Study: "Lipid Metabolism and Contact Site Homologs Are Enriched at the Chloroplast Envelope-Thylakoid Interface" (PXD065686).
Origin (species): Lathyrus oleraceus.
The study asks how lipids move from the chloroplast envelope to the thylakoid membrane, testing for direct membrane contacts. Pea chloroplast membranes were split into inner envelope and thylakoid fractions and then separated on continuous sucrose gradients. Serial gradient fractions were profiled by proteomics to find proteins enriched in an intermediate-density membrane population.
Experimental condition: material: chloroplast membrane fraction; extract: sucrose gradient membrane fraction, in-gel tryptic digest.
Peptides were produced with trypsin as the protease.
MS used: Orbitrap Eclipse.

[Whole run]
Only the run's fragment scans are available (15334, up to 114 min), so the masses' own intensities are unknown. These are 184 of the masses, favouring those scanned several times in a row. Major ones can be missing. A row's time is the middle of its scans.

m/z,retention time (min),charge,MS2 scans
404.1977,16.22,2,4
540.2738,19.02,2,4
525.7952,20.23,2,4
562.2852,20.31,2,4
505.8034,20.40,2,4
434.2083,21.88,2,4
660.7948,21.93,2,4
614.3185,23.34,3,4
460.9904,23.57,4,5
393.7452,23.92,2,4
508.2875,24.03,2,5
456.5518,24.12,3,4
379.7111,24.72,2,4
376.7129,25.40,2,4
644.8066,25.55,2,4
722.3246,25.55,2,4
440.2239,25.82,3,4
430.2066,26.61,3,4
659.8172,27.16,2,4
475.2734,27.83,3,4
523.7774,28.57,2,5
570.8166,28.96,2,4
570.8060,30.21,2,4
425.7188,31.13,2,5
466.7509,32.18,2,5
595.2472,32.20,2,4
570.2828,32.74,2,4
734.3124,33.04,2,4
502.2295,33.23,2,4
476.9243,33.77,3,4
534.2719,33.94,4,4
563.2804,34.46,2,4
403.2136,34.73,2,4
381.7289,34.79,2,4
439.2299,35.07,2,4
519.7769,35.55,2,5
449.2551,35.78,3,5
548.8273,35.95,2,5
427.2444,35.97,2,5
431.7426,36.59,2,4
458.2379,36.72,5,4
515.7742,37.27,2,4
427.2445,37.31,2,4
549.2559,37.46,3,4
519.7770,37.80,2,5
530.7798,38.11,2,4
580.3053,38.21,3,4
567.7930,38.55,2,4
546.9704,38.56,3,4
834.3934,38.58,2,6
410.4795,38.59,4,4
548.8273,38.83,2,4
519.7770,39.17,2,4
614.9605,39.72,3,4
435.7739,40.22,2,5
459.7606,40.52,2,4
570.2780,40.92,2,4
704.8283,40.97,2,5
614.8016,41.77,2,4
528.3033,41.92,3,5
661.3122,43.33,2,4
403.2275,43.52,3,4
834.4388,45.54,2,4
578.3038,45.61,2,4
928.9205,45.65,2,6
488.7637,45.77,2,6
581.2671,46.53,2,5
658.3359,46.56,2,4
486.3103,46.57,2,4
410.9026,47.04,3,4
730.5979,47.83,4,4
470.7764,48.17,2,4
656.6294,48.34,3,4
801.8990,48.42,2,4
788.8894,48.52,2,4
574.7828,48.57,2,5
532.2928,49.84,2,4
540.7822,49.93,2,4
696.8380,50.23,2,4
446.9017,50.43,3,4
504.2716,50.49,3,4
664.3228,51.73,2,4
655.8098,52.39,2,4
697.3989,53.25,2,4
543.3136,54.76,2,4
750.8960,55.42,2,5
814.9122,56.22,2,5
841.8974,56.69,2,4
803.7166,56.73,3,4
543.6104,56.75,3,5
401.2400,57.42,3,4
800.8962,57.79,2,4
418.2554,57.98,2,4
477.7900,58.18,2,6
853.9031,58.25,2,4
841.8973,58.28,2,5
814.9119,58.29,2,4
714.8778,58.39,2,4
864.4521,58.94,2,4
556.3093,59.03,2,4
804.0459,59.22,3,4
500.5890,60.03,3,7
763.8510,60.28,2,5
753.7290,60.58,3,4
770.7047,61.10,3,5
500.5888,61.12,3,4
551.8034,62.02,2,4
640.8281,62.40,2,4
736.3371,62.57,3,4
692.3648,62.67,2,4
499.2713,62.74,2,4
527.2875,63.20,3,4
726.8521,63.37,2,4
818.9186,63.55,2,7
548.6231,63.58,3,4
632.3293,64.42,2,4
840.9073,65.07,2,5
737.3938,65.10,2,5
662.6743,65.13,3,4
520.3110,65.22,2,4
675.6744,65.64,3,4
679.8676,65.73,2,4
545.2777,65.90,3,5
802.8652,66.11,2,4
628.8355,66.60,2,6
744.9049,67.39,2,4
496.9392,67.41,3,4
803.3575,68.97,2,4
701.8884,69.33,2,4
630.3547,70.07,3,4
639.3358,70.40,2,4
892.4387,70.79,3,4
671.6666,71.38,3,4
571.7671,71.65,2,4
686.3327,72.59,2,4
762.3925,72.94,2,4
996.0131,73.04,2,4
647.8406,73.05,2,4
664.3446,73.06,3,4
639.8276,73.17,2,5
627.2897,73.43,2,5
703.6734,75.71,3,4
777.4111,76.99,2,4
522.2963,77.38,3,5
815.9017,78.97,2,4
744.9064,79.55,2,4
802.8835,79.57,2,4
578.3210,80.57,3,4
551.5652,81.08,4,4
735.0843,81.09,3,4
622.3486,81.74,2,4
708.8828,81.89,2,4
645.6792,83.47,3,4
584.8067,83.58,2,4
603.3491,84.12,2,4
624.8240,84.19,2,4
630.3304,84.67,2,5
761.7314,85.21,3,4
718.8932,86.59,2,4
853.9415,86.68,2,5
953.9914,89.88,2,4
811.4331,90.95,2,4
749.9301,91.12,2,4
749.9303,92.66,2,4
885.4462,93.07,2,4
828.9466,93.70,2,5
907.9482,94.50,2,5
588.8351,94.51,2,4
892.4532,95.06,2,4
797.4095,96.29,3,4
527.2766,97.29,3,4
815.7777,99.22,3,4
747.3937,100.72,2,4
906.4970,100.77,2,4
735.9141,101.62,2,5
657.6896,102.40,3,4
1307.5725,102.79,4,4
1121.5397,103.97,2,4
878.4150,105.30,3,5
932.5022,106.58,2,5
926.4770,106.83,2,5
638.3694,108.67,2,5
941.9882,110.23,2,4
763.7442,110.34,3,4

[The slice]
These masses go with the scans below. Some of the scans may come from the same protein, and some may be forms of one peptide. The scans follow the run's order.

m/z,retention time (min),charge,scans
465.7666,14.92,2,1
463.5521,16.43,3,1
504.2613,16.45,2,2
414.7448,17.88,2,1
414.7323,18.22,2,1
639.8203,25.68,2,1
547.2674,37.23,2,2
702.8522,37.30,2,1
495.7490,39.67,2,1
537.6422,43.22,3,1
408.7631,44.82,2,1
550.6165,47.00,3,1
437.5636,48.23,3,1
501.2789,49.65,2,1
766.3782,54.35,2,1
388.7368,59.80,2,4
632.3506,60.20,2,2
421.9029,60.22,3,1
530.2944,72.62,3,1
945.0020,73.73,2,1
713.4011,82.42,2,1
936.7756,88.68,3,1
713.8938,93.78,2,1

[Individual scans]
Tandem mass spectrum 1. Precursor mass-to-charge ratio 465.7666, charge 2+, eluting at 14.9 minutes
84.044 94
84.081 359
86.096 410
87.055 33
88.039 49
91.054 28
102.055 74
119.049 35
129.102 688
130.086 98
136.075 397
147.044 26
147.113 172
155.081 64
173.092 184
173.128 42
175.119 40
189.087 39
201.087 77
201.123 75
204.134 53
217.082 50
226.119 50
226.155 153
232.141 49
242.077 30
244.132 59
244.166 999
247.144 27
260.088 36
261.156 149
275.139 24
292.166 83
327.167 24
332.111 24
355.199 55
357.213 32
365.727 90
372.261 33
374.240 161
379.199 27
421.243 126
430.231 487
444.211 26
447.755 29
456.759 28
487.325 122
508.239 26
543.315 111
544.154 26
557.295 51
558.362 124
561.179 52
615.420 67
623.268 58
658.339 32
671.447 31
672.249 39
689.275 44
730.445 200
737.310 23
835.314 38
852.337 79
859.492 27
Peak assignments: 244.166 is y5^2 | 129.102 is y1-H2O | 86.096 is imm(L/I) | 84.081 is imm(K-NH3) | 730.445 is y7 | 173.092 is a2 | 147.113 is y1 | 374.240 is y4 | 261.156 is y3 | 421.243 is y8-H2O^2 | 487.325 is y5 | 130.086 is y1-NH3 | 84.044 is imm(E-H2O) | 365.727 is y7^2 | 201.087 is b2 | 102.055 is imm(E) | 615.420 is y6 | 244.132 is y3-NH3 | 355.199 is b7-H2O^2 | 204.134 is y2 | 557.295 is b5 | 88.039 is imm(D) | 357.213 is y4-NH3 | 456.759 is precursor-H2O^2 | 859.492 is y8 | 444.211 is b4
Candidates, best first:
1. AEDKILGGK: 99%
Source protein: Geranylgeranyl diphosphate reductase, chloroplastic (KIW84_041657, A0A9D4XD85)

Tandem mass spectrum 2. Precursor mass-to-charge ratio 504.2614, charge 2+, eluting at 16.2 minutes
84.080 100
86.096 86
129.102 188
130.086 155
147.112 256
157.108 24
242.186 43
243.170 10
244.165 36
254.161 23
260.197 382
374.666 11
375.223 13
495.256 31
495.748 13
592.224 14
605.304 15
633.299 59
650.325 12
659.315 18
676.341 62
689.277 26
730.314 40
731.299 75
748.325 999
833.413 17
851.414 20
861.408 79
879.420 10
Peak assignments: 748.325 is b6 | 260.197 is y2 | 147.112 is y1 | 129.102 is y1-H2O | 130.086 is y1-NH3 | 84.080 is imm(K-NH3) | 86.096 is imm(L/I) | 861.408 is b7 | 731.299 is b6-NH3 | 633.299 is b5 | 242.186 is y2-H2O | 730.314 is b6-H2O | 495.256 is precursor-H2O^2 | 254.161 is b2 | 851.414 is y7 | 833.413 is a7 | 605.304 is a5 | 592.224 is internal PSYED | 375.223 is y3 | 495.748 is precursor-NH3^2 | 374.666 is b6^2 | 243.170 is y2-NH3
Candidates, best first:
1. RPSYEDIK: 99%
Source protein: Uncharacterized protein (KIW84_062084, A0A9D5A360)

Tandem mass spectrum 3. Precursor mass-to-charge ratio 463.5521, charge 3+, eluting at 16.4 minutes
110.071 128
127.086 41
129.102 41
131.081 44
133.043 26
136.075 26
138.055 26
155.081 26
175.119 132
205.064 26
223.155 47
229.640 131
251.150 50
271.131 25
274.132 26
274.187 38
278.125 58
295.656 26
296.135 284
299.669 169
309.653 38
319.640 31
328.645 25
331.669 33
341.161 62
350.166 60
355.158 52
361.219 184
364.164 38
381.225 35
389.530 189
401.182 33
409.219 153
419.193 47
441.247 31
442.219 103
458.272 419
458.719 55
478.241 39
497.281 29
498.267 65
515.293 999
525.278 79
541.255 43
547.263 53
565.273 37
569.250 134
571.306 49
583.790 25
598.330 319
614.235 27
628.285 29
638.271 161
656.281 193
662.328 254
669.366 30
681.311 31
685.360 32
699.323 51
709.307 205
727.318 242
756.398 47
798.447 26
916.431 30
Peak assignments: 515.293 is y5 | 458.272 is y4 | 598.330 is y6-CH4SO | 296.135 is b3 | 662.328 is y6 | 727.318 is b7 | 709.307 is b7-H2O | 656.281 is b6 | 361.219 is y3 | 299.669 is y6-CH4SO^2 | 638.271 is b6-H2O | 409.219 is b4 | 569.250 is b5 | 175.119 is y1 | 229.640 is y4^2 | 110.071 is imm(H) | 442.219 is precursor-CH4SO^3 | 498.267 is y5-NH3 | 278.125 is b3-H2O | 547.263 is y10^2 | 355.158 is b7-H2O^2 | 699.323 is a7 | 251.150 is internal HI | 756.398 is y8-CH4SO | 223.155 is internal HI-CO | 131.081 is a2 | 541.255 is a5 | 127.086 is internal GP-CO | 274.187 is y2 | 364.164 is b7^2 | 381.225 is a4 | 331.669 is y6^2 | 441.247 is y4-NH3 | 319.640 is b6-H2O^2 | 916.431 is y9-CH4SO | 669.366 is y7-CH4SO | 628.285 is a6 | 497.281 is y5-H2O | 155.081 is internal GP | 133.043 is imm(C(cam)) | 205.064 is internal M[+15.9949]G | 328.645 is b6^2
Candidates, best first:
1. SAHIC[+57.0215]SAM[+15.9949]GPSVR: 99%
Source protein: Ribosomal protein (KIW84_074861, A0A9D4VTE2)

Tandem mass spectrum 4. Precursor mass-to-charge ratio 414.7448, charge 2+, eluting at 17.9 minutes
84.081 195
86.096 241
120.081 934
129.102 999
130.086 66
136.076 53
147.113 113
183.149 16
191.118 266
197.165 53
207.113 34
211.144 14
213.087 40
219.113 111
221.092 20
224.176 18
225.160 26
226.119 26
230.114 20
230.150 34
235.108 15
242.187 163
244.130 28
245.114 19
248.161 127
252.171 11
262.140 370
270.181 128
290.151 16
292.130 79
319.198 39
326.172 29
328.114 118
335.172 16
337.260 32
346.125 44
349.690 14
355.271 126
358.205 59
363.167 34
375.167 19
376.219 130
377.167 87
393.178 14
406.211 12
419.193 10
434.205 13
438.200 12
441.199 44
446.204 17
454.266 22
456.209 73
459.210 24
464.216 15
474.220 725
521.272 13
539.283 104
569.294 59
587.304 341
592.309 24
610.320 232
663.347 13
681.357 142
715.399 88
Peak assignments: 129.102 is y1-H2O | 474.220 is y4 | 262.140 is y2 | 587.304 is y5 | 86.096 is imm(L/I) | 84.081 is imm(K-NH3) | 242.187 is b2 | 355.271 is b3 | 328.114 is internal PDD | 147.113 is y1 | 715.399 is y6 | 377.167 is y3 | 456.209 is y4-H2O | 130.086 is y1-NH3 | 569.294 is y5-H2O | 358.205 is y6^2 | 441.199 is internal IPDD | 337.260 is b3-H2O | 326.172 is internal IPD | 244.130 is y2-H2O | 225.160 is b2-NH3 | 454.266 is internal KIPD | 245.114 is y2-NH3 | 224.176 is b2-H2O | 349.690 is y6-NH3^2
Candidates, best first:
1. IKIPDDK: 99%
Source protein: Geranylgeranyl diphosphate reductase, chloroplastic (KIW84_041657, A0A9D4XD85)
Probably co-isolated: FAAYGATK, charge 2, m/z 414.72; its peaks: 219.113 is b2 | 248.161 is y2 | 290.151 is b3 | 319.198 is y3 | 376.219 is y4 | 539.283 is y5 | 610.320 is y6 | 681.357 is y7

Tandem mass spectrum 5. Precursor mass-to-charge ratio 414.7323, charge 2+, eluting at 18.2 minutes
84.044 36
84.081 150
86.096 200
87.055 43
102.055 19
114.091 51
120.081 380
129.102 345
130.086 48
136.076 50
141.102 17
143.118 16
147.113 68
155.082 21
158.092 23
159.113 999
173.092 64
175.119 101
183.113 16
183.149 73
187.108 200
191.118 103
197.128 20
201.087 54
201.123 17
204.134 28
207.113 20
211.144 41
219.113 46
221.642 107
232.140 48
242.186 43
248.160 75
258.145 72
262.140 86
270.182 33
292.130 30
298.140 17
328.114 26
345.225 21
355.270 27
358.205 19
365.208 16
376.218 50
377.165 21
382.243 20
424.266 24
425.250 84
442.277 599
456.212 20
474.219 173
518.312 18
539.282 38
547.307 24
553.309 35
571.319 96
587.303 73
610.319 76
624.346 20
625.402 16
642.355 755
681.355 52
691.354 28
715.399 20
Peak assignments: 159.113 is a2 | 642.355 is y6 | 442.277 is y4 | 86.096 is imm(L/I) | 187.108 is b2 | 221.642 is y4^2 | 175.119 is y1 | 571.319 is y5 | 425.250 is y4-NH3 | 183.149 is internal PI-CO | 258.145 is b3 | 173.092 is internal AE-CO | 201.087 is internal AE | 232.140 is y2 | 211.144 is internal PI | 84.044 is imm(E-H2O) | 553.309 is y5-H2O | 424.266 is y4-H2O | 158.092 is y1-NH3 | 345.225 is y3 | 624.346 is y6-H2O | 102.055 is imm(E) | 298.140 is internal AEP
Candidates, best first:
1. SVAEPIGR: 99%
Source protein: NADH:ubiquinone reductase (non-electrogenic) (KIW84_054498, A0A9D5AIC0)
Probably co-isolated: IKIPDDK, charge 2, m/z 414.74; its peaks: 147.113 is y1 | 242.186 is b2 | 262.140 is y2 | 355.270 is b3 | 377.165 is y3 | 474.219 is y4 | 587.303 is y5 | 715.399 is y6

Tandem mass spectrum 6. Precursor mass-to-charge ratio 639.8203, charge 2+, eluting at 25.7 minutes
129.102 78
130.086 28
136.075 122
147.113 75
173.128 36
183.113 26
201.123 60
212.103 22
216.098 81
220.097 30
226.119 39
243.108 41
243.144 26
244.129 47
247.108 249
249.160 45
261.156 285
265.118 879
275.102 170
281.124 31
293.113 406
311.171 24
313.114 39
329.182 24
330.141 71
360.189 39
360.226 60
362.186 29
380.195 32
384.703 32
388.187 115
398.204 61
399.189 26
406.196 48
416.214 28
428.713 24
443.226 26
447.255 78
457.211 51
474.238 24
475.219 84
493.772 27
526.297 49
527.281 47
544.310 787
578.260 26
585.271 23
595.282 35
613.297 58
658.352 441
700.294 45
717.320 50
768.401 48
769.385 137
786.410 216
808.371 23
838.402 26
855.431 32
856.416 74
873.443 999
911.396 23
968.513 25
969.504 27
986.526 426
Peak assignments: 873.443 is y8 | 265.118 is a2 | 544.310 is y5 | 658.352 is y6 | 986.526 is y9 | 293.113 is b2 | 261.156 is y2 | 786.410 is y7 | 275.102 is b2-H2O | 769.385 is y7-NH3 | 136.075 is imm(Y) | 388.187 is b3-H2O | 475.219 is b4-H2O | 216.098 is internal SQ | 447.255 is y4 | 129.102 is y1-H2O | 147.113 is y1 | 856.416 is y8-NH3 | 330.141 is internal SQN | 398.204 is internal NPSV | 201.123 is internal LS | 360.226 is y3 | 717.320 is b6-H2O | 526.297 is y5-H2O | 768.401 is y7-H2O | 406.196 is b3 | 244.129 is y2-NH3 | 527.281 is y5-NH3 | 243.108 is internal QN | 173.128 is internal LS-CO | 384.703 is y7-H2O^2 | 855.431 is y8-H2O | 130.086 is y1-NH3 | 969.504 is y9-NH3 | 493.772 is y9^2 | 243.144 is y2-H2O | 443.226 is internal LSQN | 183.113 is internal LS-H2O | 968.513 is y9-H2O | 311.171 is internal LSQ-H2O | 428.713 is y8-NH3^2 | 329.182 is internal LSQ | 212.103 is internal NP
Candidates, best first:
1. EYLSQNPSVNK: 99%
Source protein: Plastid division protein PDV2 (KIW84_075564, A0A9D4VVP6)

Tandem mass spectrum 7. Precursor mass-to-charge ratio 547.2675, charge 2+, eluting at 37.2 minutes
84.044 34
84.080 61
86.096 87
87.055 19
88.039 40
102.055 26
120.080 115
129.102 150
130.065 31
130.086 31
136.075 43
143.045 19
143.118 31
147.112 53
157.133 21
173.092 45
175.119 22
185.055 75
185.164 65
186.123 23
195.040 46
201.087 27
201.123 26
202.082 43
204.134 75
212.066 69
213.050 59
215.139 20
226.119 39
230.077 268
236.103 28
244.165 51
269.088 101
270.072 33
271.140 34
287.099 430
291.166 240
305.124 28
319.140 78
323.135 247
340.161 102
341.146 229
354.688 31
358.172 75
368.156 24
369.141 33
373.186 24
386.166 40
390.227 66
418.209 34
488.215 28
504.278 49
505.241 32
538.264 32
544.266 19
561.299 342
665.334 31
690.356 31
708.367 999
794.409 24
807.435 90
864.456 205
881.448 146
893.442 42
Peak assignments: 708.367 is y7 | 287.099 is b3 | 561.299 is y6 | 230.077 is b2 | 291.166 is y3 | 864.456 is y9 | 129.102 is y1-H2O | 120.080 is imm(F) | 269.088 is b3-H2O | 807.435 is y8 | 319.140 is internal FGN | 204.134 is y2 | 358.172 is a4 | 212.066 is b2-H2O | 84.080 is imm(K-NH3) | 213.050 is b2-NH3 | 147.112 is y1 | 504.278 is y5 | 202.082 is a2 | 88.039 is a1 | 386.166 is b4 | 418.209 is internal NGVF | 271.140 is internal NGV | 270.072 is b3-NH3 | 369.141 is b4-NH3 | 538.264 is precursor-H2O^2 | 130.086 is y1-NH3 | 690.356 is y7-H2O | 354.688 is y7^2 | 368.156 is b4-H2O | 186.123 is y2-H2O | 87.055 is imm(N)
Candidates, best first:
1. DNGVFGNVSGK: 99%
Source protein: Uncharacterized protein (KIW84_040967, A0A9D4XBI3)

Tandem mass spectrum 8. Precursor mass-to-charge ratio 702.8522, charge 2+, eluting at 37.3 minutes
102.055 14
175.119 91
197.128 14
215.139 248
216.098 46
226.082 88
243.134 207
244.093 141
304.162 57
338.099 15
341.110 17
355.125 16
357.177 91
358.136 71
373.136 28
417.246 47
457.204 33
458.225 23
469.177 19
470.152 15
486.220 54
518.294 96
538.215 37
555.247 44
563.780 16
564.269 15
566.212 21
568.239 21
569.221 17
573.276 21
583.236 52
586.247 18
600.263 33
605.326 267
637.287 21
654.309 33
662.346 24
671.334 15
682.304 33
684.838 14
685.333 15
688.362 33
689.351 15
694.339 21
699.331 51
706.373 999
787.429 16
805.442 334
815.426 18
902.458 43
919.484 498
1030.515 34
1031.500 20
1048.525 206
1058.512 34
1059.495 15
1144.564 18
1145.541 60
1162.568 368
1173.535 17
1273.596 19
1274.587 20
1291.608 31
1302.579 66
Peak assignments: 706.373 is y6 | 919.484 is y8 | 1162.568 is y10 | 805.442 is y7 | 605.326 is y5 | 215.139 is a2 | 243.134 is b2 | 1048.525 is y9 | 244.093 is internal EN | 518.294 is y4 | 357.177 is b3 | 175.119 is y1 | 226.082 is internal EN-H2O | 358.136 is internal NEN | 1145.541 is y10-NH3 | 304.162 is y2 | 486.220 is b4 | 583.236 is b5-NH3 | 699.331 is b6 | 417.246 is y3 | 216.098 is internal EN-CO | 902.458 is y8-NH3 | 1030.515 is y9-H2O | 457.204 is internal NENV | 682.304 is b6-NH3 | 600.263 is b5 | 688.362 is y6-H2O | 1291.608 is y11 | 373.136 is internal ENE | 458.225 is a4 | 573.276 is y10-NH3^2 | 694.339 is precursor-NH3^2 | 1031.500 is y9-NH3 | 1274.587 is y11-NH3 | 1273.596 is y11-H2O | 1144.564 is y10-H2O | 355.125 is internal ENE-H2O | 787.429 is y7-H2O | 671.334 is a6 | 689.351 is y6-NH3 | 102.055 is imm(E)
Candidates, best first:
1. LENENVTSTIER: 99%
Source protein: Plastid division protein PDV2 (KIW84_075564, A0A9D4VVP6)

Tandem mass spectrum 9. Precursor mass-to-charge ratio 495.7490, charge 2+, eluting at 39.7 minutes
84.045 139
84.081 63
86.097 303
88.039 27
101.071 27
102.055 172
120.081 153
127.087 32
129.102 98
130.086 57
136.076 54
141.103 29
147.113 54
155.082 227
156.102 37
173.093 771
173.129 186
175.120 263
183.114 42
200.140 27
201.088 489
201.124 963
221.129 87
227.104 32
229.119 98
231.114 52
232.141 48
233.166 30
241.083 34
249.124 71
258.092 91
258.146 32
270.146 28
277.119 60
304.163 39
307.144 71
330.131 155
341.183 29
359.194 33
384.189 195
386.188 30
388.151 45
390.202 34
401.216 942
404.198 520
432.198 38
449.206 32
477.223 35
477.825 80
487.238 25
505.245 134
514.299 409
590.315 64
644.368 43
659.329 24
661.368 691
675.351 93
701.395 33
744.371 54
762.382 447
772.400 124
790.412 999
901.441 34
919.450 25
Peak assignments: 790.412 is y6 | 401.216 is y3 | 173.093 is a2 | 661.368 is y5 | 201.088 is b2 | 514.299 is y4 | 86.097 is imm(L/I) | 175.120 is y1 | 384.189 is y3-NH3 | 102.055 is imm(E) | 330.131 is b3 | 120.081 is imm(F) | 84.045 is imm(E-H2O) | 772.400 is y6-H2O | 249.124 is internal EF-CO | 277.119 is internal EF | 304.163 is y2 | 901.441 is y7-H2O | 390.202 is internal EFL | 227.104 is internal PE | 919.450 is y7 | 487.238 is precursor-NH3^2
Candidates, best first:
1. AEEFLPER: 99%
Source protein: Uncharacterized protein (KIW84_062084, A0A9D5A360)

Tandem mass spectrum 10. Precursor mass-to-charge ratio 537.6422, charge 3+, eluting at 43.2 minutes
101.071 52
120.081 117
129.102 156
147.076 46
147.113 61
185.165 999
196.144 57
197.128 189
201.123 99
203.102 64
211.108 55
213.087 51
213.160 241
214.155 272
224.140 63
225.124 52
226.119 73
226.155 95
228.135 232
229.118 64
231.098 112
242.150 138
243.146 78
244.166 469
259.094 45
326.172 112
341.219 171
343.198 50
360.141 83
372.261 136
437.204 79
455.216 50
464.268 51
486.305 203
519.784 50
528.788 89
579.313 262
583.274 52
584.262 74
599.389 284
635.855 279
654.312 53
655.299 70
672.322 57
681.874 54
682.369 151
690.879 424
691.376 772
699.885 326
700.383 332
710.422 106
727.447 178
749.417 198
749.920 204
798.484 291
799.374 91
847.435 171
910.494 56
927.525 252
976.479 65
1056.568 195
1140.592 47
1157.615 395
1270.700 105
Peak assignments: 185.165 is a2 | 691.376 is y12-NH3^2 | 244.166 is y2 | 690.879 is y12-H2O^2 | 1157.615 is y10 | 700.383 is y12^2+i | 699.885 is y12^2 | 798.484 is y7 | 599.389 is y5 | 635.855 is y11^2 | 214.155 is internal QL-CO | 579.313 is y10^2 | 927.525 is y8 | 213.160 is b2 | 228.135 is internal VQ | 749.920 is y13^2+i | 486.305 is y4 | 749.417 is y13^2 | 1056.568 is y9 | 727.447 is y6 | 341.219 is b3 | 129.102 is y1-H2O | 242.150 is internal QL | 372.261 is y3 | 231.098 is internal TE | 710.422 is y6-NH3 | 1270.700 is y11 | 226.155 is y2-H2O | 528.788 is y9^2 | 360.141 is internal TEE | 243.146 is internal NK | 203.102 is internal TE-CO | 147.113 is y1 | 910.494 is y8-NH3 | 101.071 is imm(Q) | 213.087 is internal TE-H2O | 464.268 is y8^2 | 343.198 is internal QLT | 519.784 is y9-H2O^2 | 1140.592 is y10-NH3 | 259.094 is internal EE
Candidates, best first:
1. IVQLTEEAQLNKPK: 99%
Source protein: Cadmium/zinc-transporting ATPase hma1 (KIW84_042571, A0A9D4XBI5)

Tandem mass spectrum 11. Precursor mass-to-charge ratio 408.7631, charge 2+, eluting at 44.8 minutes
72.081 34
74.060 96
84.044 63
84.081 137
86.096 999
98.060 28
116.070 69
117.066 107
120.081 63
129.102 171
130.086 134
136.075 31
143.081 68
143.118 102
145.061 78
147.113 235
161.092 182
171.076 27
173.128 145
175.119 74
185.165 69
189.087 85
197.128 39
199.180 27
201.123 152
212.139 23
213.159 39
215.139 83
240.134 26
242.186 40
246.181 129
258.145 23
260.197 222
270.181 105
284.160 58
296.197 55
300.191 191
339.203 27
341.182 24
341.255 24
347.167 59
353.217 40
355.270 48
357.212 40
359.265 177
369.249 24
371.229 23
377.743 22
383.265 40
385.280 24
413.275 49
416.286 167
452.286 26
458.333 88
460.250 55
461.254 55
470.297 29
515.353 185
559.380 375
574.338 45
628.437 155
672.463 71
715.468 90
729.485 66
Peak assignments: 86.096 is imm(L/I) | 559.380 is y5 | 147.113 is y1 | 260.197 is y2 | 300.191 is internal TVV | 359.265 is y3 | 129.102 is y1-H2O | 201.123 is internal TV | 173.128 is internal TV-CO | 84.081 is imm(K-NH3) | 130.086 is y1-NH3 | 117.066 is a2 | 74.060 is imm(T) | 458.333 is y4 | 215.139 is internal IT | 145.061 is b2 | 672.463 is y6 | 185.165 is internal VL-CO | 729.485 is y7 | 413.275 is internal ITVV | 242.186 is y2-H2O | 197.128 is internal IT-H2O | 213.159 is internal VL | 72.081 is imm(V) | 240.134 is b3-H2O | 341.255 is y3-H2O | 341.182 is b4-H2O | 258.145 is b3 | 371.229 is internal GITV
Candidates, best first:
1. SGITVVLK: 95%
Source protein: Glucose-1-phosphate adenylyltransferase (KIW84_040216, A0A9D5AJT3)

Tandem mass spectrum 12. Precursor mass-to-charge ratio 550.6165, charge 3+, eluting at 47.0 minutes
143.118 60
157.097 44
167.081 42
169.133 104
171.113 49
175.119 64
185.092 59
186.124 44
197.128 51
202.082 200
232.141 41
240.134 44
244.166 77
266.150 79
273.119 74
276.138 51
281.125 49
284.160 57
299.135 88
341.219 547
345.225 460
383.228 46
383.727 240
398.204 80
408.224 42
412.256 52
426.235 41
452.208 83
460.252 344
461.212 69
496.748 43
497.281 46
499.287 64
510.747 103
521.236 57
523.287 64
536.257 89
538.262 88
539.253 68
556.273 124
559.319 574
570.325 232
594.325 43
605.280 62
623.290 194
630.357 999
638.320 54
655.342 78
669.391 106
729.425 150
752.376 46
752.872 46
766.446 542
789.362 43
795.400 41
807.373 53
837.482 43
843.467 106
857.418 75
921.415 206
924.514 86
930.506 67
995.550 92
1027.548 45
Peak assignments: 630.357 is y6 | 559.319 is y5 | 345.225 is y3 | 460.252 is y4 | 921.415 is b8 | 623.290 is b5 | 729.425 is y7 | 843.467 is y8 | 510.747 is b9^2 | 536.257 is b4 | 299.135 is internal PSN | 452.208 is b8-H2O^2 | 398.204 is internal PSNV | 857.418 is b8-CH4SO | 461.212 is b8^2 | 930.506 is y9 | 175.119 is y1 | 605.280 is b5-H2O | 143.118 is internal VA-CO | 185.092 is internal SP | 807.373 is b7 | 276.138 is b2 | 171.113 is internal VA | 281.125 is internal PSN-H2O | 1027.548 is y10 | 157.097 is internal SP-CO | 789.362 is b7-H2O | 167.081 is internal SP-H2O | 232.141 is y2
Candidates, best first:
1. M[+15.9949]KM[+15.9949]ISPSNVAVDIGR: 99%
Source protein: Geranylgeranyl diphosphate reductase, chloroplastic (KIW84_041657, A0A9D4XD85)
Probably co-isolated: SNAPSVVASAPVASAPPK, charge 3, m/z 550.63; its peaks: 202.082 is b2 | 244.166 is y2 | 273.119 is b3 | 341.219 is y3 | 412.256 is y4 | 499.287 is y5 | 556.273 is b6 | 570.325 is y6 | 655.342 is b7 | 669.391 is y7 | 766.446 is y8 | 837.482 is y9 | 924.514 is y10 | 995.550 is y11

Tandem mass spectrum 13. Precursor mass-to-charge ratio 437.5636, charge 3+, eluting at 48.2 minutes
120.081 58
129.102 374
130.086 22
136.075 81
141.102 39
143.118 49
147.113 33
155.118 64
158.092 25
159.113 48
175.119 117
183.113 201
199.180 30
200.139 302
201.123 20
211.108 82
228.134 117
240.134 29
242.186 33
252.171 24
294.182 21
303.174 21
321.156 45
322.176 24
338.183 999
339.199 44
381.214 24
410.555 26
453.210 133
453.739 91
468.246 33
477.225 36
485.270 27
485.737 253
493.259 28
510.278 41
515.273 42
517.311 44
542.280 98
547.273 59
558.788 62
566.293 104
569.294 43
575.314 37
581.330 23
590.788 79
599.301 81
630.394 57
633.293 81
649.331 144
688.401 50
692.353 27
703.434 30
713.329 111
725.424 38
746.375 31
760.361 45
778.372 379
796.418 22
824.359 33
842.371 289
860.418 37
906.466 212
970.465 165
Peak assignments: 338.183 is y2 | 778.372 is y6-CH4SO | 200.139 is a2 | 842.371 is y6 | 485.737 is y7^2 | 906.466 is y7-CH4SO | 970.465 is y7 | 649.331 is y5-CH4SO | 453.210 is y3 | 228.134 is b2 | 175.119 is y1 | 713.329 is y5 | 566.293 is y4 | 542.280 is y8^2 | 453.739 is y7-CH4SO^2 | 211.108 is b2-NH3 | 136.075 is imm(Y) | 599.301 is y9^2 | 590.788 is y9-NH3^2 | 321.156 is y2-NH3 | 510.278 is y8-CH4SO^2 | 477.225 is y7-NH3^2 | 242.186 is internal IK | 824.359 is y6-H2O | 485.270 is internal NIKE | 158.092 is y1-NH3 | 581.330 is b5-NH3
Candidates, best first:
1. LNIKEM[+15.9949]LDYR: 99%
Source protein: Ribosomal protein (KIW84_074861, A0A9D4VTE2)

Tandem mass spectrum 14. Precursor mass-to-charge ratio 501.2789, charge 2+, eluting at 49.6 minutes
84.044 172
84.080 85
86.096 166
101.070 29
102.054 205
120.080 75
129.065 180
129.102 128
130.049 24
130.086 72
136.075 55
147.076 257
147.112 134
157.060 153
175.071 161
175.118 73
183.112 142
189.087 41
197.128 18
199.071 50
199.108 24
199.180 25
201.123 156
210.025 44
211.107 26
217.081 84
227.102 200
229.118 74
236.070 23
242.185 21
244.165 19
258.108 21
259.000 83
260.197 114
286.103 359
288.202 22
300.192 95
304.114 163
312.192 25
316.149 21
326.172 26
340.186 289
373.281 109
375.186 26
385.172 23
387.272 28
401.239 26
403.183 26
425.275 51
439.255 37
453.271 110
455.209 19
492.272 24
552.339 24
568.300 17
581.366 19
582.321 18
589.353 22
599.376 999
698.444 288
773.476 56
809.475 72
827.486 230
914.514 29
Peak assignments: 599.376 is y5 | 286.103 is b3-H2O | 340.186 is internal PEI | 698.444 is y6 | 147.076 is a2 | 827.486 is y7 | 102.054 is imm(E) | 227.102 is internal PE | 84.044 is imm(E-H2O) | 86.096 is imm(L/I) | 304.114 is b3 | 175.071 is b2 | 201.123 is internal EV-CO | 157.060 is b2-H2O | 147.112 is y1 | 129.102 is y1-H2O | 260.197 is y2 | 453.271 is internal PEIL | 373.281 is y3 | 300.192 is y5^2 | 84.080 is imm(K-NH3) | 217.081 is internal SE | 229.118 is internal EV | 130.086 is y1-NH3 | 809.475 is y7-H2O | 199.071 is internal SE-H2O | 189.087 is internal SE-CO | 439.255 is internal VPEI | 914.514 is y8 | 403.183 is b4 | 326.172 is internal EVP | 375.186 is a4 | 211.107 is internal EV-H2O | 492.272 is precursor-H2O^2 | 199.108 is internal PE-CO | 385.172 is b4-H2O | 242.185 is y2-H2O | 316.149 is internal SEV | 581.366 is y5-H2O | 197.128 is internal VP
Candidates, best first:
1. SSEVPEILK: 99%
Source protein: Protein LOW PSII ACCUMULATION 1, chloroplastic (KIW84_061779, A0A9D4W6R8)

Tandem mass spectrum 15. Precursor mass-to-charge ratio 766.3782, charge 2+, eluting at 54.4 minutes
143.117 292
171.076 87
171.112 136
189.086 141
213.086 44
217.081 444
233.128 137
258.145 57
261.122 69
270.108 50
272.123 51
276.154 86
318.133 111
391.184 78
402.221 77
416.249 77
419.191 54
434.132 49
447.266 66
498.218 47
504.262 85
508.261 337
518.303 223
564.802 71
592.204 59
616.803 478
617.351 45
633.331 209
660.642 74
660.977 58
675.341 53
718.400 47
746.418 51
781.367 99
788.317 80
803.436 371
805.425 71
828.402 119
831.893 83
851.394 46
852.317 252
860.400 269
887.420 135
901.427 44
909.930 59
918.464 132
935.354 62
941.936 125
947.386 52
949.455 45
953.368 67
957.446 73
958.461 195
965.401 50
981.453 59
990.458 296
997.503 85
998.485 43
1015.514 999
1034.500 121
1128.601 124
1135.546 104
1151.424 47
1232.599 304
Peak assignments: 616.803 is y11^2 | 1232.599 is y11 | 143.117 is a2 | 171.112 is b2 | 1034.500 is y9 | 1135.546 is y10 | 276.154 is y2 | 504.262 is y4 | 391.184 is y3 | 805.425 is y7 | 258.145 is y2-H2O | 718.400 is y6 | 617.351 is y5
Candidates, best first:
1. GIEPTDNSTLLDEK: 99%
Source protein: DNA-binding protein PD2 (O04697)

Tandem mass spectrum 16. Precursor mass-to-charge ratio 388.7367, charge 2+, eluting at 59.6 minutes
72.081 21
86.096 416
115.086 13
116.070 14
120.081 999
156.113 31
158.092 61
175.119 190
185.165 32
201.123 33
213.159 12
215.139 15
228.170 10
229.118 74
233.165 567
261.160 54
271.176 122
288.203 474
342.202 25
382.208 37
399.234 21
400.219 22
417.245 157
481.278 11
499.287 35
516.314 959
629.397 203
Peak assignments: 120.081 is imm(F) | 516.314 is b5 | 86.096 is imm(L/I) | 629.397 is y6 | 417.245 is b4 | 261.160 is y2 | 185.165 is internal IV-CO | 399.234 is b4-H2O | 72.081 is imm(V) | 213.159 is internal IV
Candidates, best first:
1. FGIVVNK: 35%
2. FIGVVNK: 25%
3. something unlisted: 40%
Source protein: Potassium channel (KIW84_041427, A0A9D4XCV4), if the peptide is right

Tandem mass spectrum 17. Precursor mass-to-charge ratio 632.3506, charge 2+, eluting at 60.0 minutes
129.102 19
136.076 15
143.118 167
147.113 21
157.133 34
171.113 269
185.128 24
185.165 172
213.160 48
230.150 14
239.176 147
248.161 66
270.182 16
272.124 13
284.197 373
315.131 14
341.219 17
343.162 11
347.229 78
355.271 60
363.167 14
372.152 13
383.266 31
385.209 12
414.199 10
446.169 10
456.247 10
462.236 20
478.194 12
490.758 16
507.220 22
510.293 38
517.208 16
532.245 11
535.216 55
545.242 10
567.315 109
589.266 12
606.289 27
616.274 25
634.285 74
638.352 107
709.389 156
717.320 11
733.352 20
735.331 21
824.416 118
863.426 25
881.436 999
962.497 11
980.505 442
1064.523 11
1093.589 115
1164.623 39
Peak assignments: 881.436 is y9 | 980.505 is y10 | 284.197 is b3 | 171.113 is b2 | 185.165 is internal LV-CO | 143.118 is a2 | 709.389 is y7 | 824.416 is y8 | 1093.589 is y11 | 567.315 is y5 | 638.352 is y6 | 347.229 is y3 | 248.161 is y2 | 355.271 is a4 | 213.160 is internal LV | 1164.623 is y12 | 510.293 is y4 | 157.133 is internal AL-CO | 383.266 is b4 | 863.426 is y9-H2O | 185.128 is internal AL | 147.113 is y1 | 129.102 is y1-H2O | 341.219 is internal ALVG | 270.182 is internal LVG | 490.758 is y10^2 | 136.076 is imm(Y) | 363.167 is internal AAGY | 315.131 is internal GDAA | 230.150 is y2-H2O | 272.124 is internal VGD | 385.209 is internal LVGD | 962.497 is y10-H2O | 343.162 is internal VGDA
Candidates, best first:
1. VALVGDAAGYVTK: 99%
Source protein: Geranylgeranyl diphosphate reductase, chloroplastic (KIW84_041657, A0A9D4XD85)

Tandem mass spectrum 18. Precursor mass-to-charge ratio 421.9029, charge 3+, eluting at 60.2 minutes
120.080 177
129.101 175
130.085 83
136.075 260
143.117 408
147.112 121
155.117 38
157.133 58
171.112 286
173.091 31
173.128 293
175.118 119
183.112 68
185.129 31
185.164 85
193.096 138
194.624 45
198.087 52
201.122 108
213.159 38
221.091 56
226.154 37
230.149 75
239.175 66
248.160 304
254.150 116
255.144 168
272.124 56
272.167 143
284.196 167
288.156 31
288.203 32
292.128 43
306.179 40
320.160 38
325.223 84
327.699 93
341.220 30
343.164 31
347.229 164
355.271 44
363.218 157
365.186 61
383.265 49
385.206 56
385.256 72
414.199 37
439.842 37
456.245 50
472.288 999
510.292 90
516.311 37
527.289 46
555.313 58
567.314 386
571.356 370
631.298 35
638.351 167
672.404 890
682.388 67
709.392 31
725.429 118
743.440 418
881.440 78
Same neutral mass as scan 17, at another charge and at about the same time. Recurring here: that scan's y1, y2, y3, y4, y5, y6, y7 and y9.
Peak assignments: 143.117 is a2 | 567.314 is y5 | 248.160 is y2 | 171.112 is b2 | 136.075 is imm(Y) | 129.101 is y1-H2O | 284.196 is b3 | 638.351 is y6 | 347.229 is y3 | 147.112 is y1 | 510.292 is y4 | 130.085 is y1-NH3 | 881.440 is y9 | 230.149 is y2-H2O | 555.313 is b6 | 272.124 is internal VGD | 385.206 is internal LVGD | 383.265 is b4 | 355.271 is a4 | 292.128 is internal AGY | 320.160 is internal GYV | 709.392 is y7 | 343.164 is internal VGDA | 341.220 is internal ALVG
Candidates, best first:
1. VALVGDAAGYVTK: 99%
Source protein: Geranylgeranyl diphosphate reductase, chloroplastic (KIW84_041657, A0A9D4XD85)

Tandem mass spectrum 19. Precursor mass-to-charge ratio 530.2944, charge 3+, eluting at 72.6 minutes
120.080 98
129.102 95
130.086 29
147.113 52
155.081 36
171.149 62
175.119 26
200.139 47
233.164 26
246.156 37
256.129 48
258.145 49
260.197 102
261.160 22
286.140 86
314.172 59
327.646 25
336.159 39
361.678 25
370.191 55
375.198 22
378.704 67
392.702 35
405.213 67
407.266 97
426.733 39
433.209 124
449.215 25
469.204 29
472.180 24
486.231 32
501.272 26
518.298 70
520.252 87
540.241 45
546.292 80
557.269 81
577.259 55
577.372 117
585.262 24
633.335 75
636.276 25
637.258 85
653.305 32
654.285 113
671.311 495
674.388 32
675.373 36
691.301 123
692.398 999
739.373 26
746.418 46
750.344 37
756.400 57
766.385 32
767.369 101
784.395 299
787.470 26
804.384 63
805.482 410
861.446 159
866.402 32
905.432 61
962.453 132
Peak assignments: 692.398 is y6 | 671.311 is b7 | 805.482 is y7 | 784.395 is b8 | 433.209 is internal N[+0.9840]GLF | 577.372 is y5 | 654.285 is b7-NH3 | 260.197 is y2 | 767.369 is b8-NH3 | 120.080 is imm(F) | 407.266 is y3 | 129.102 is y1-H2O | 286.140 is internal IN[+0.9840]G | 557.269 is b6 | 756.400 is a8 | 147.113 is y1 | 200.139 is b2 | 540.241 is b6-NH3 | 336.159 is b7^2 | 675.373 is y6-NH3 | 392.702 is b8^2 | 766.385 is b8-H2O | 653.305 is b7-H2O | 486.231 is b5 | 130.086 is y1-NH3 | 469.204 is b5-NH3 | 233.164 is internal LF-CO | 327.646 is b7-NH3^2 | 261.160 is internal LF
Candidates, best first:
1. AKDNGANIIN[+0.9840]GLFLK: 99%
Source protein: Geranylgeranyl diphosphate reductase, chloroplastic (KIW84_041657, A0A9D4XD85)

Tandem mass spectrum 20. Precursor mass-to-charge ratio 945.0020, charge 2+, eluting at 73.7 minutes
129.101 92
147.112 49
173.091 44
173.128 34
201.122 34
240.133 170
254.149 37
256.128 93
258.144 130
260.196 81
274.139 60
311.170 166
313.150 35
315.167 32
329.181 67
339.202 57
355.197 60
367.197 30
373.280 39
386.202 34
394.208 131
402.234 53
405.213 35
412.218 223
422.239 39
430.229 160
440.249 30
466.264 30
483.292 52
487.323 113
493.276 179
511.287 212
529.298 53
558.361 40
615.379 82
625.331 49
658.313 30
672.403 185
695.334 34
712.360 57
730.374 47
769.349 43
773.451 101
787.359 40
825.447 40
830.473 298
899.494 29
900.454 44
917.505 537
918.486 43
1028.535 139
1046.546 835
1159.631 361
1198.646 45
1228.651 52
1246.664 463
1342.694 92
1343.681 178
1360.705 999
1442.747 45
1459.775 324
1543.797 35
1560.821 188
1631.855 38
Peak assignments: 1360.705 is y14 | 1046.546 is y11 | 917.505 is y10 | 1246.664 is y13 | 1159.631 is y12 | 1459.775 is y15 | 830.473 is y9 | 412.218 is b5-H2O | 511.287 is b6-H2O | 1560.821 is y16 | 672.403 is y7 | 1343.681 is y14-NH3 | 240.133 is b3-H2O | 311.170 is b4-H2O | 430.229 is b5 | 1028.535 is y11-H2O | 258.144 is b3 | 487.323 is y4 | 773.451 is y8 | 256.128 is internal TAT-H2O | 129.101 is a2 | 1342.694 is y14-H2O | 615.379 is y6 | 260.196 is y2 | 329.181 is b4 | 274.139 is internal TAT | 712.360 is b8-H2O | 402.234 is a5 | 529.298 is b6 | 1228.651 is y13-H2O | 625.331 is b7-H2O | 147.112 is y1 | 730.374 is b8 | 1442.747 is y15-NH3 | 173.091 is internal TA | 558.361 is y5 | 825.447 is b9-H2O | 373.280 is y3 | 1631.855 is y17 | 1543.797 is y16-NH3 | 173.128 is internal VT-CO | 386.202 is internal ATVN | 201.122 is internal VT | 315.167 is internal TVN | 899.494 is y10-H2O
Candidates, best first:
1. GVTATVNSIESGTGGANLLK: 99%
Source protein: Cadmium/zinc-transporting ATPase hma1 (KIW84_042571, A0A9D4XBI5)

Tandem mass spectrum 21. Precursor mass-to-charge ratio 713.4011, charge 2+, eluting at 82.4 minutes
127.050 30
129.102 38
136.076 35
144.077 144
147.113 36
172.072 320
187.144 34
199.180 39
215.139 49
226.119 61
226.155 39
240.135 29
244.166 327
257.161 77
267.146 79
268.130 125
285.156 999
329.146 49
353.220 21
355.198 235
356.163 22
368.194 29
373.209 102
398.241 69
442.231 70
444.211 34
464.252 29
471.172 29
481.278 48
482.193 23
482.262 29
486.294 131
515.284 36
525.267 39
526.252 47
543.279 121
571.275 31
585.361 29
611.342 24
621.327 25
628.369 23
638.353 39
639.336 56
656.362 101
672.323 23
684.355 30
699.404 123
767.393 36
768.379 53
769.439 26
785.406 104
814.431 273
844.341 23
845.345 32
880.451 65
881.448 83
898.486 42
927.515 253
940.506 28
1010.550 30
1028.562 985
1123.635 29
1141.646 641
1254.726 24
Peak assignments: 285.156 is b3 | 1028.562 is y9 | 1141.646 is y10 | 244.166 is y2 | 172.072 is b2 | 814.431 is y7 | 927.515 is y8 | 355.198 is y3-H2O | 144.077 is a2 | 486.294 is y4 | 268.130 is b3-NH3 | 699.404 is y6 | 373.209 is y3 | 267.146 is b3-H2O | 257.161 is a3 | 442.231 is internal LDNV | 398.241 is b4 | 329.146 is internal DNV | 215.139 is internal IT | 481.278 is b5-H2O | 226.155 is y2-H2O | 129.102 is y1-H2O | 147.113 is y1 | 444.211 is internal TLDN | 187.144 is internal IT-CO | 1010.550 is y9-H2O | 1123.635 is y10-H2O | 585.361 is y5 | 482.262 is b5-NH3 | 940.506 is b9 | 1254.726 is y11
Candidates, best first:
1. NGLITLDNVIEPK: 99%
Source protein: Plastid division protein PDV2 (KIW84_075564, A0A9D4VVP6)

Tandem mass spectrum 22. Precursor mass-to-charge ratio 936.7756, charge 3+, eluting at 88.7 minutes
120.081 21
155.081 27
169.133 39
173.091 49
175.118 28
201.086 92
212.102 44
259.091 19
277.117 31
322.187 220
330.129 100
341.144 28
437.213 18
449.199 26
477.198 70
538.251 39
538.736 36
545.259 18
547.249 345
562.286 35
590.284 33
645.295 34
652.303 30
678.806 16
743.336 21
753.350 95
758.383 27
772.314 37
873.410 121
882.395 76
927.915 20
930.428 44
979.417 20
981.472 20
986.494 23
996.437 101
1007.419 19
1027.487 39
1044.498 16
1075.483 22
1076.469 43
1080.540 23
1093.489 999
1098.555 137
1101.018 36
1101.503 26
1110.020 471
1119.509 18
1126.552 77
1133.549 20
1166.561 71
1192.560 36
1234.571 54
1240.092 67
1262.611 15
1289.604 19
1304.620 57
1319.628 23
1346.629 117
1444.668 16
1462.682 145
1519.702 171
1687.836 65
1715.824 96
Against scan 9, this peptide measures about 1817.82 Da heavier. Recurring here: scan 9's b2, b3 and y1.
Peak assignments: 1093.489 is y9 | 1110.020 is y19^2 | 547.249 is y9^2 | 322.187 is y2 | 1519.702 is b13 | 1462.682 is b12 | 1346.629 is y12 | 996.437 is y8 | 330.129 is b3 | 1715.824 is b15 | 753.350 is y6 | 201.086 is b2 | 882.395 is y7 | 1166.561 is y20^2 | 477.198 is b4 | 1240.092 is y21^2 | 1687.836 is a15 | 1304.620 is y22^2 | 1234.571 is b10 | 173.091 is a2 | 212.102 is internal PN | 1076.469 is y9-NH3 | 1192.560 is y10 | 538.736 is y9-NH3^2 | 1101.018 is y19-H2O^2 | 562.286 is a5 | 645.295 is internal PERFD | 590.284 is b5 | 277.117 is internal EF | 652.303 is y5 | 341.144 is internal PNE | 175.118 is y1 | 758.383 is internal PERFDL | 155.081 is internal GP | 1101.503 is y19-NH3^2 | 449.199 is a4 | 1075.483 is y9-H2O | 120.081 is imm(F) | 979.417 is y8-NH3 | 1289.604 is y11 | 259.091 is internal EE | 437.213 is y3 | 1444.668 is b12-H2O
Candidates, best first:
1. AEEFLPERFDLDGPVPNETNTDFR: 99%
Source protein: Uncharacterized protein (KIW84_062084, A0A9D5A360)

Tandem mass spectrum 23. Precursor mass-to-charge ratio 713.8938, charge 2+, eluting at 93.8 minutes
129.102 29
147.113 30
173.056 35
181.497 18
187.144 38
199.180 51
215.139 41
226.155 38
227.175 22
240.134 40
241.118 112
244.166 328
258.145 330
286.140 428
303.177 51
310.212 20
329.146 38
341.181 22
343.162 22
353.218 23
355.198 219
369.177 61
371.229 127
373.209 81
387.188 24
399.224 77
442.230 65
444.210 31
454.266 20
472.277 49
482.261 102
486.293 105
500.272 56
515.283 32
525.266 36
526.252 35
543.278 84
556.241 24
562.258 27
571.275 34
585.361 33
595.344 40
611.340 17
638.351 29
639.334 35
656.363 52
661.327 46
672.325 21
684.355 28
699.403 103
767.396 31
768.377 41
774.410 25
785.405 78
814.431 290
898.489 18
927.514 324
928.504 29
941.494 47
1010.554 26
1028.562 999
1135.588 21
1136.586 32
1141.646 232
Relative to scan 21, this peptide measures about 0.99 Da heavier. The peaks in common include scan 21's y3, y4, y5, y6, y7, y8, y9 and y10. Shifted by that mass: scan 21's b2 to 173.056, b3 to 286.140, b4 to 399.224, b9 to 941.494.
Peak assignments: 1028.562 is y9 | 286.140 is b3 | 258.145 is a3 | 244.166 is y2 | 927.514 is y8 | 814.431 is y7 | 1141.646 is y10 | 355.198 is y3-H2O | 371.229 is a4 | 486.293 is y4 | 699.403 is y6 | 482.261 is b5-H2O | 373.209 is y3 | 399.224 is b4 | 442.230 is internal LDNV | 500.272 is b5 | 199.180 is internal LI-CO | 472.277 is a5 | 941.494 is b9 | 215.139 is internal IT | 595.344 is b6-H2O | 329.146 is internal DNV | 187.144 is internal IT-CO | 226.155 is y2-H2O | 173.056 is b2 | 585.361 is y5 | 444.210 is internal TLDN | 147.113 is y1 | 129.102 is y1-H2O | 1010.554 is y9-H2O | 227.175 is internal LI | 343.162 is internal LDN
Candidates, best first:
1. N[+0.9840]GLITLDNVIEPK: 99%
Source protein: Plastid division protein PDV2 (KIW84_075564, A0A9D4VVP6)

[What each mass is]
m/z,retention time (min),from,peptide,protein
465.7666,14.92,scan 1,AEDKILGGK,"Geranylgeranyl diphosphate reductase, chloroplastic (A0A9D4XD85)"
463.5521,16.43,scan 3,SAHIC[+57.0215]SAM[+15.9949]GPSVR,Ribosomal protein (A0A9D4VTE2)
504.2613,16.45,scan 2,RPSYEDIK,Uncharacterized protein (A0A9D5A360)
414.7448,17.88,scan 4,IKIPDDK,"Geranylgeranyl diphosphate reductase, chloroplastic (A0A9D4XD85)"
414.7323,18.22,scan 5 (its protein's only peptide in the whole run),SVAEPIGR,NADH:ubiquinone reductase (non-electrogenic) (A0A9D5AIC0) (rests on one peptide)
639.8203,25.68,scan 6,EYLSQNPSVNK,Plastid division protein PDV2 (A0A9D4VVP6)
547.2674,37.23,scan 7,DNGVFGNVSGK,Uncharacterized protein (A0A9D4XBI3)
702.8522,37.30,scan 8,LENENVTSTIER,Plastid division protein PDV2 (A0A9D4VVP6)
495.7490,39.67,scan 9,AEEFLPER,Uncharacterized protein (A0A9D5A360)
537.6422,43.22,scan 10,IVQLTEEAQLNKPK,Cadmium/zinc-transporting ATPase hma1 (A0A9D4XBI5)
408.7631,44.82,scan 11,SGITVVLK,Glucose-1-phosphate adenylyltransferase (A0A9D5AJT3)
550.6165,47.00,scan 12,M[+15.9949]KM[+15.9949]ISPSNVAVDIGR,"Geranylgeranyl diphosphate reductase, chloroplastic (A0A9D4XD85)"
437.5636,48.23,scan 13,LNIKEM[+15.9949]LDYR,Ribosomal protein (A0A9D4VTE2)
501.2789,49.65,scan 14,SSEVPEILK,"Protein LOW PSII ACCUMULATION 1, chloroplastic (A0A9D4W6R8)"
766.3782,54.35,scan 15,GIEPTDNSTLLDEK,DNA-binding protein PD2 (O04697)
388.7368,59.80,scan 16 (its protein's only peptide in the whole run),FGIVVNK (only a guess),"Potassium channel (A0A9D4XCV4), if the peptide is right (rests on one peptide)"
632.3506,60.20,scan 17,VALVGDAAGYVTK,"Geranylgeranyl diphosphate reductase, chloroplastic (A0A9D4XD85)"
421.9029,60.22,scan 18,VALVGDAAGYVTK,"Geranylgeranyl diphosphate reductase, chloroplastic (A0A9D4XD85)"
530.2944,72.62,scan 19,AKDNGANIIN[+0.9840]GLFLK,"Geranylgeranyl diphosphate reductase, chloroplastic (A0A9D4XD85)"
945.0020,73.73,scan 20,GVTATVNSIESGTGGANLLK,Cadmium/zinc-transporting ATPase hma1 (A0A9D4XBI5)
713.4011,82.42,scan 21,NGLITLDNVIEPK,Plastid division protein PDV2 (A0A9D4VVP6)
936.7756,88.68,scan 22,AEEFLPERFDLDGPVPNETNTDFR,Uncharacterized protein (A0A9D5A360)
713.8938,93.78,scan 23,N[+0.9840]GLITLDNVIEPK,Plastid division protein PDV2 (A0A9D4VVP6)

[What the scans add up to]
- Scans 1, 4, 12, 17, 18 and 19: 5 peptides of Geranylgeranyl diphosphate reductase, chloroplastic (KIW84_041657, A0A9D4XD85). These scans cover residues 115-129, 153-167, 232-238, 293-301 and 323-335 of its 462 residues.
- Scans 2, 9 and 22: 3 peptides of Uncharacterized protein (KIW84_062084, A0A9D5A360). These scans cover residues 116-123 and 184-207 of its 272 residues.
- Scans 3 and 13: 2 peptides of Ribosomal protein (KIW84_074861, A0A9D4VTE2). These scans cover residues 344-366 of its 370 residues.
- Scans 6, 8, 21 and 23: 3 peptides of Plastid division protein PDV2 (KIW84_075564, A0A9D4VVP6). These scans cover residues 141-151, 155-167 and 233-244 of its 285 residues.
- Scans 10 and 20: 2 peptides of Cadmium/zinc-transporting ATPase hma1 (KIW84_042571, A0A9D4XBI5). These scans cover residues 342-355 and 539-558 of its 827 residues.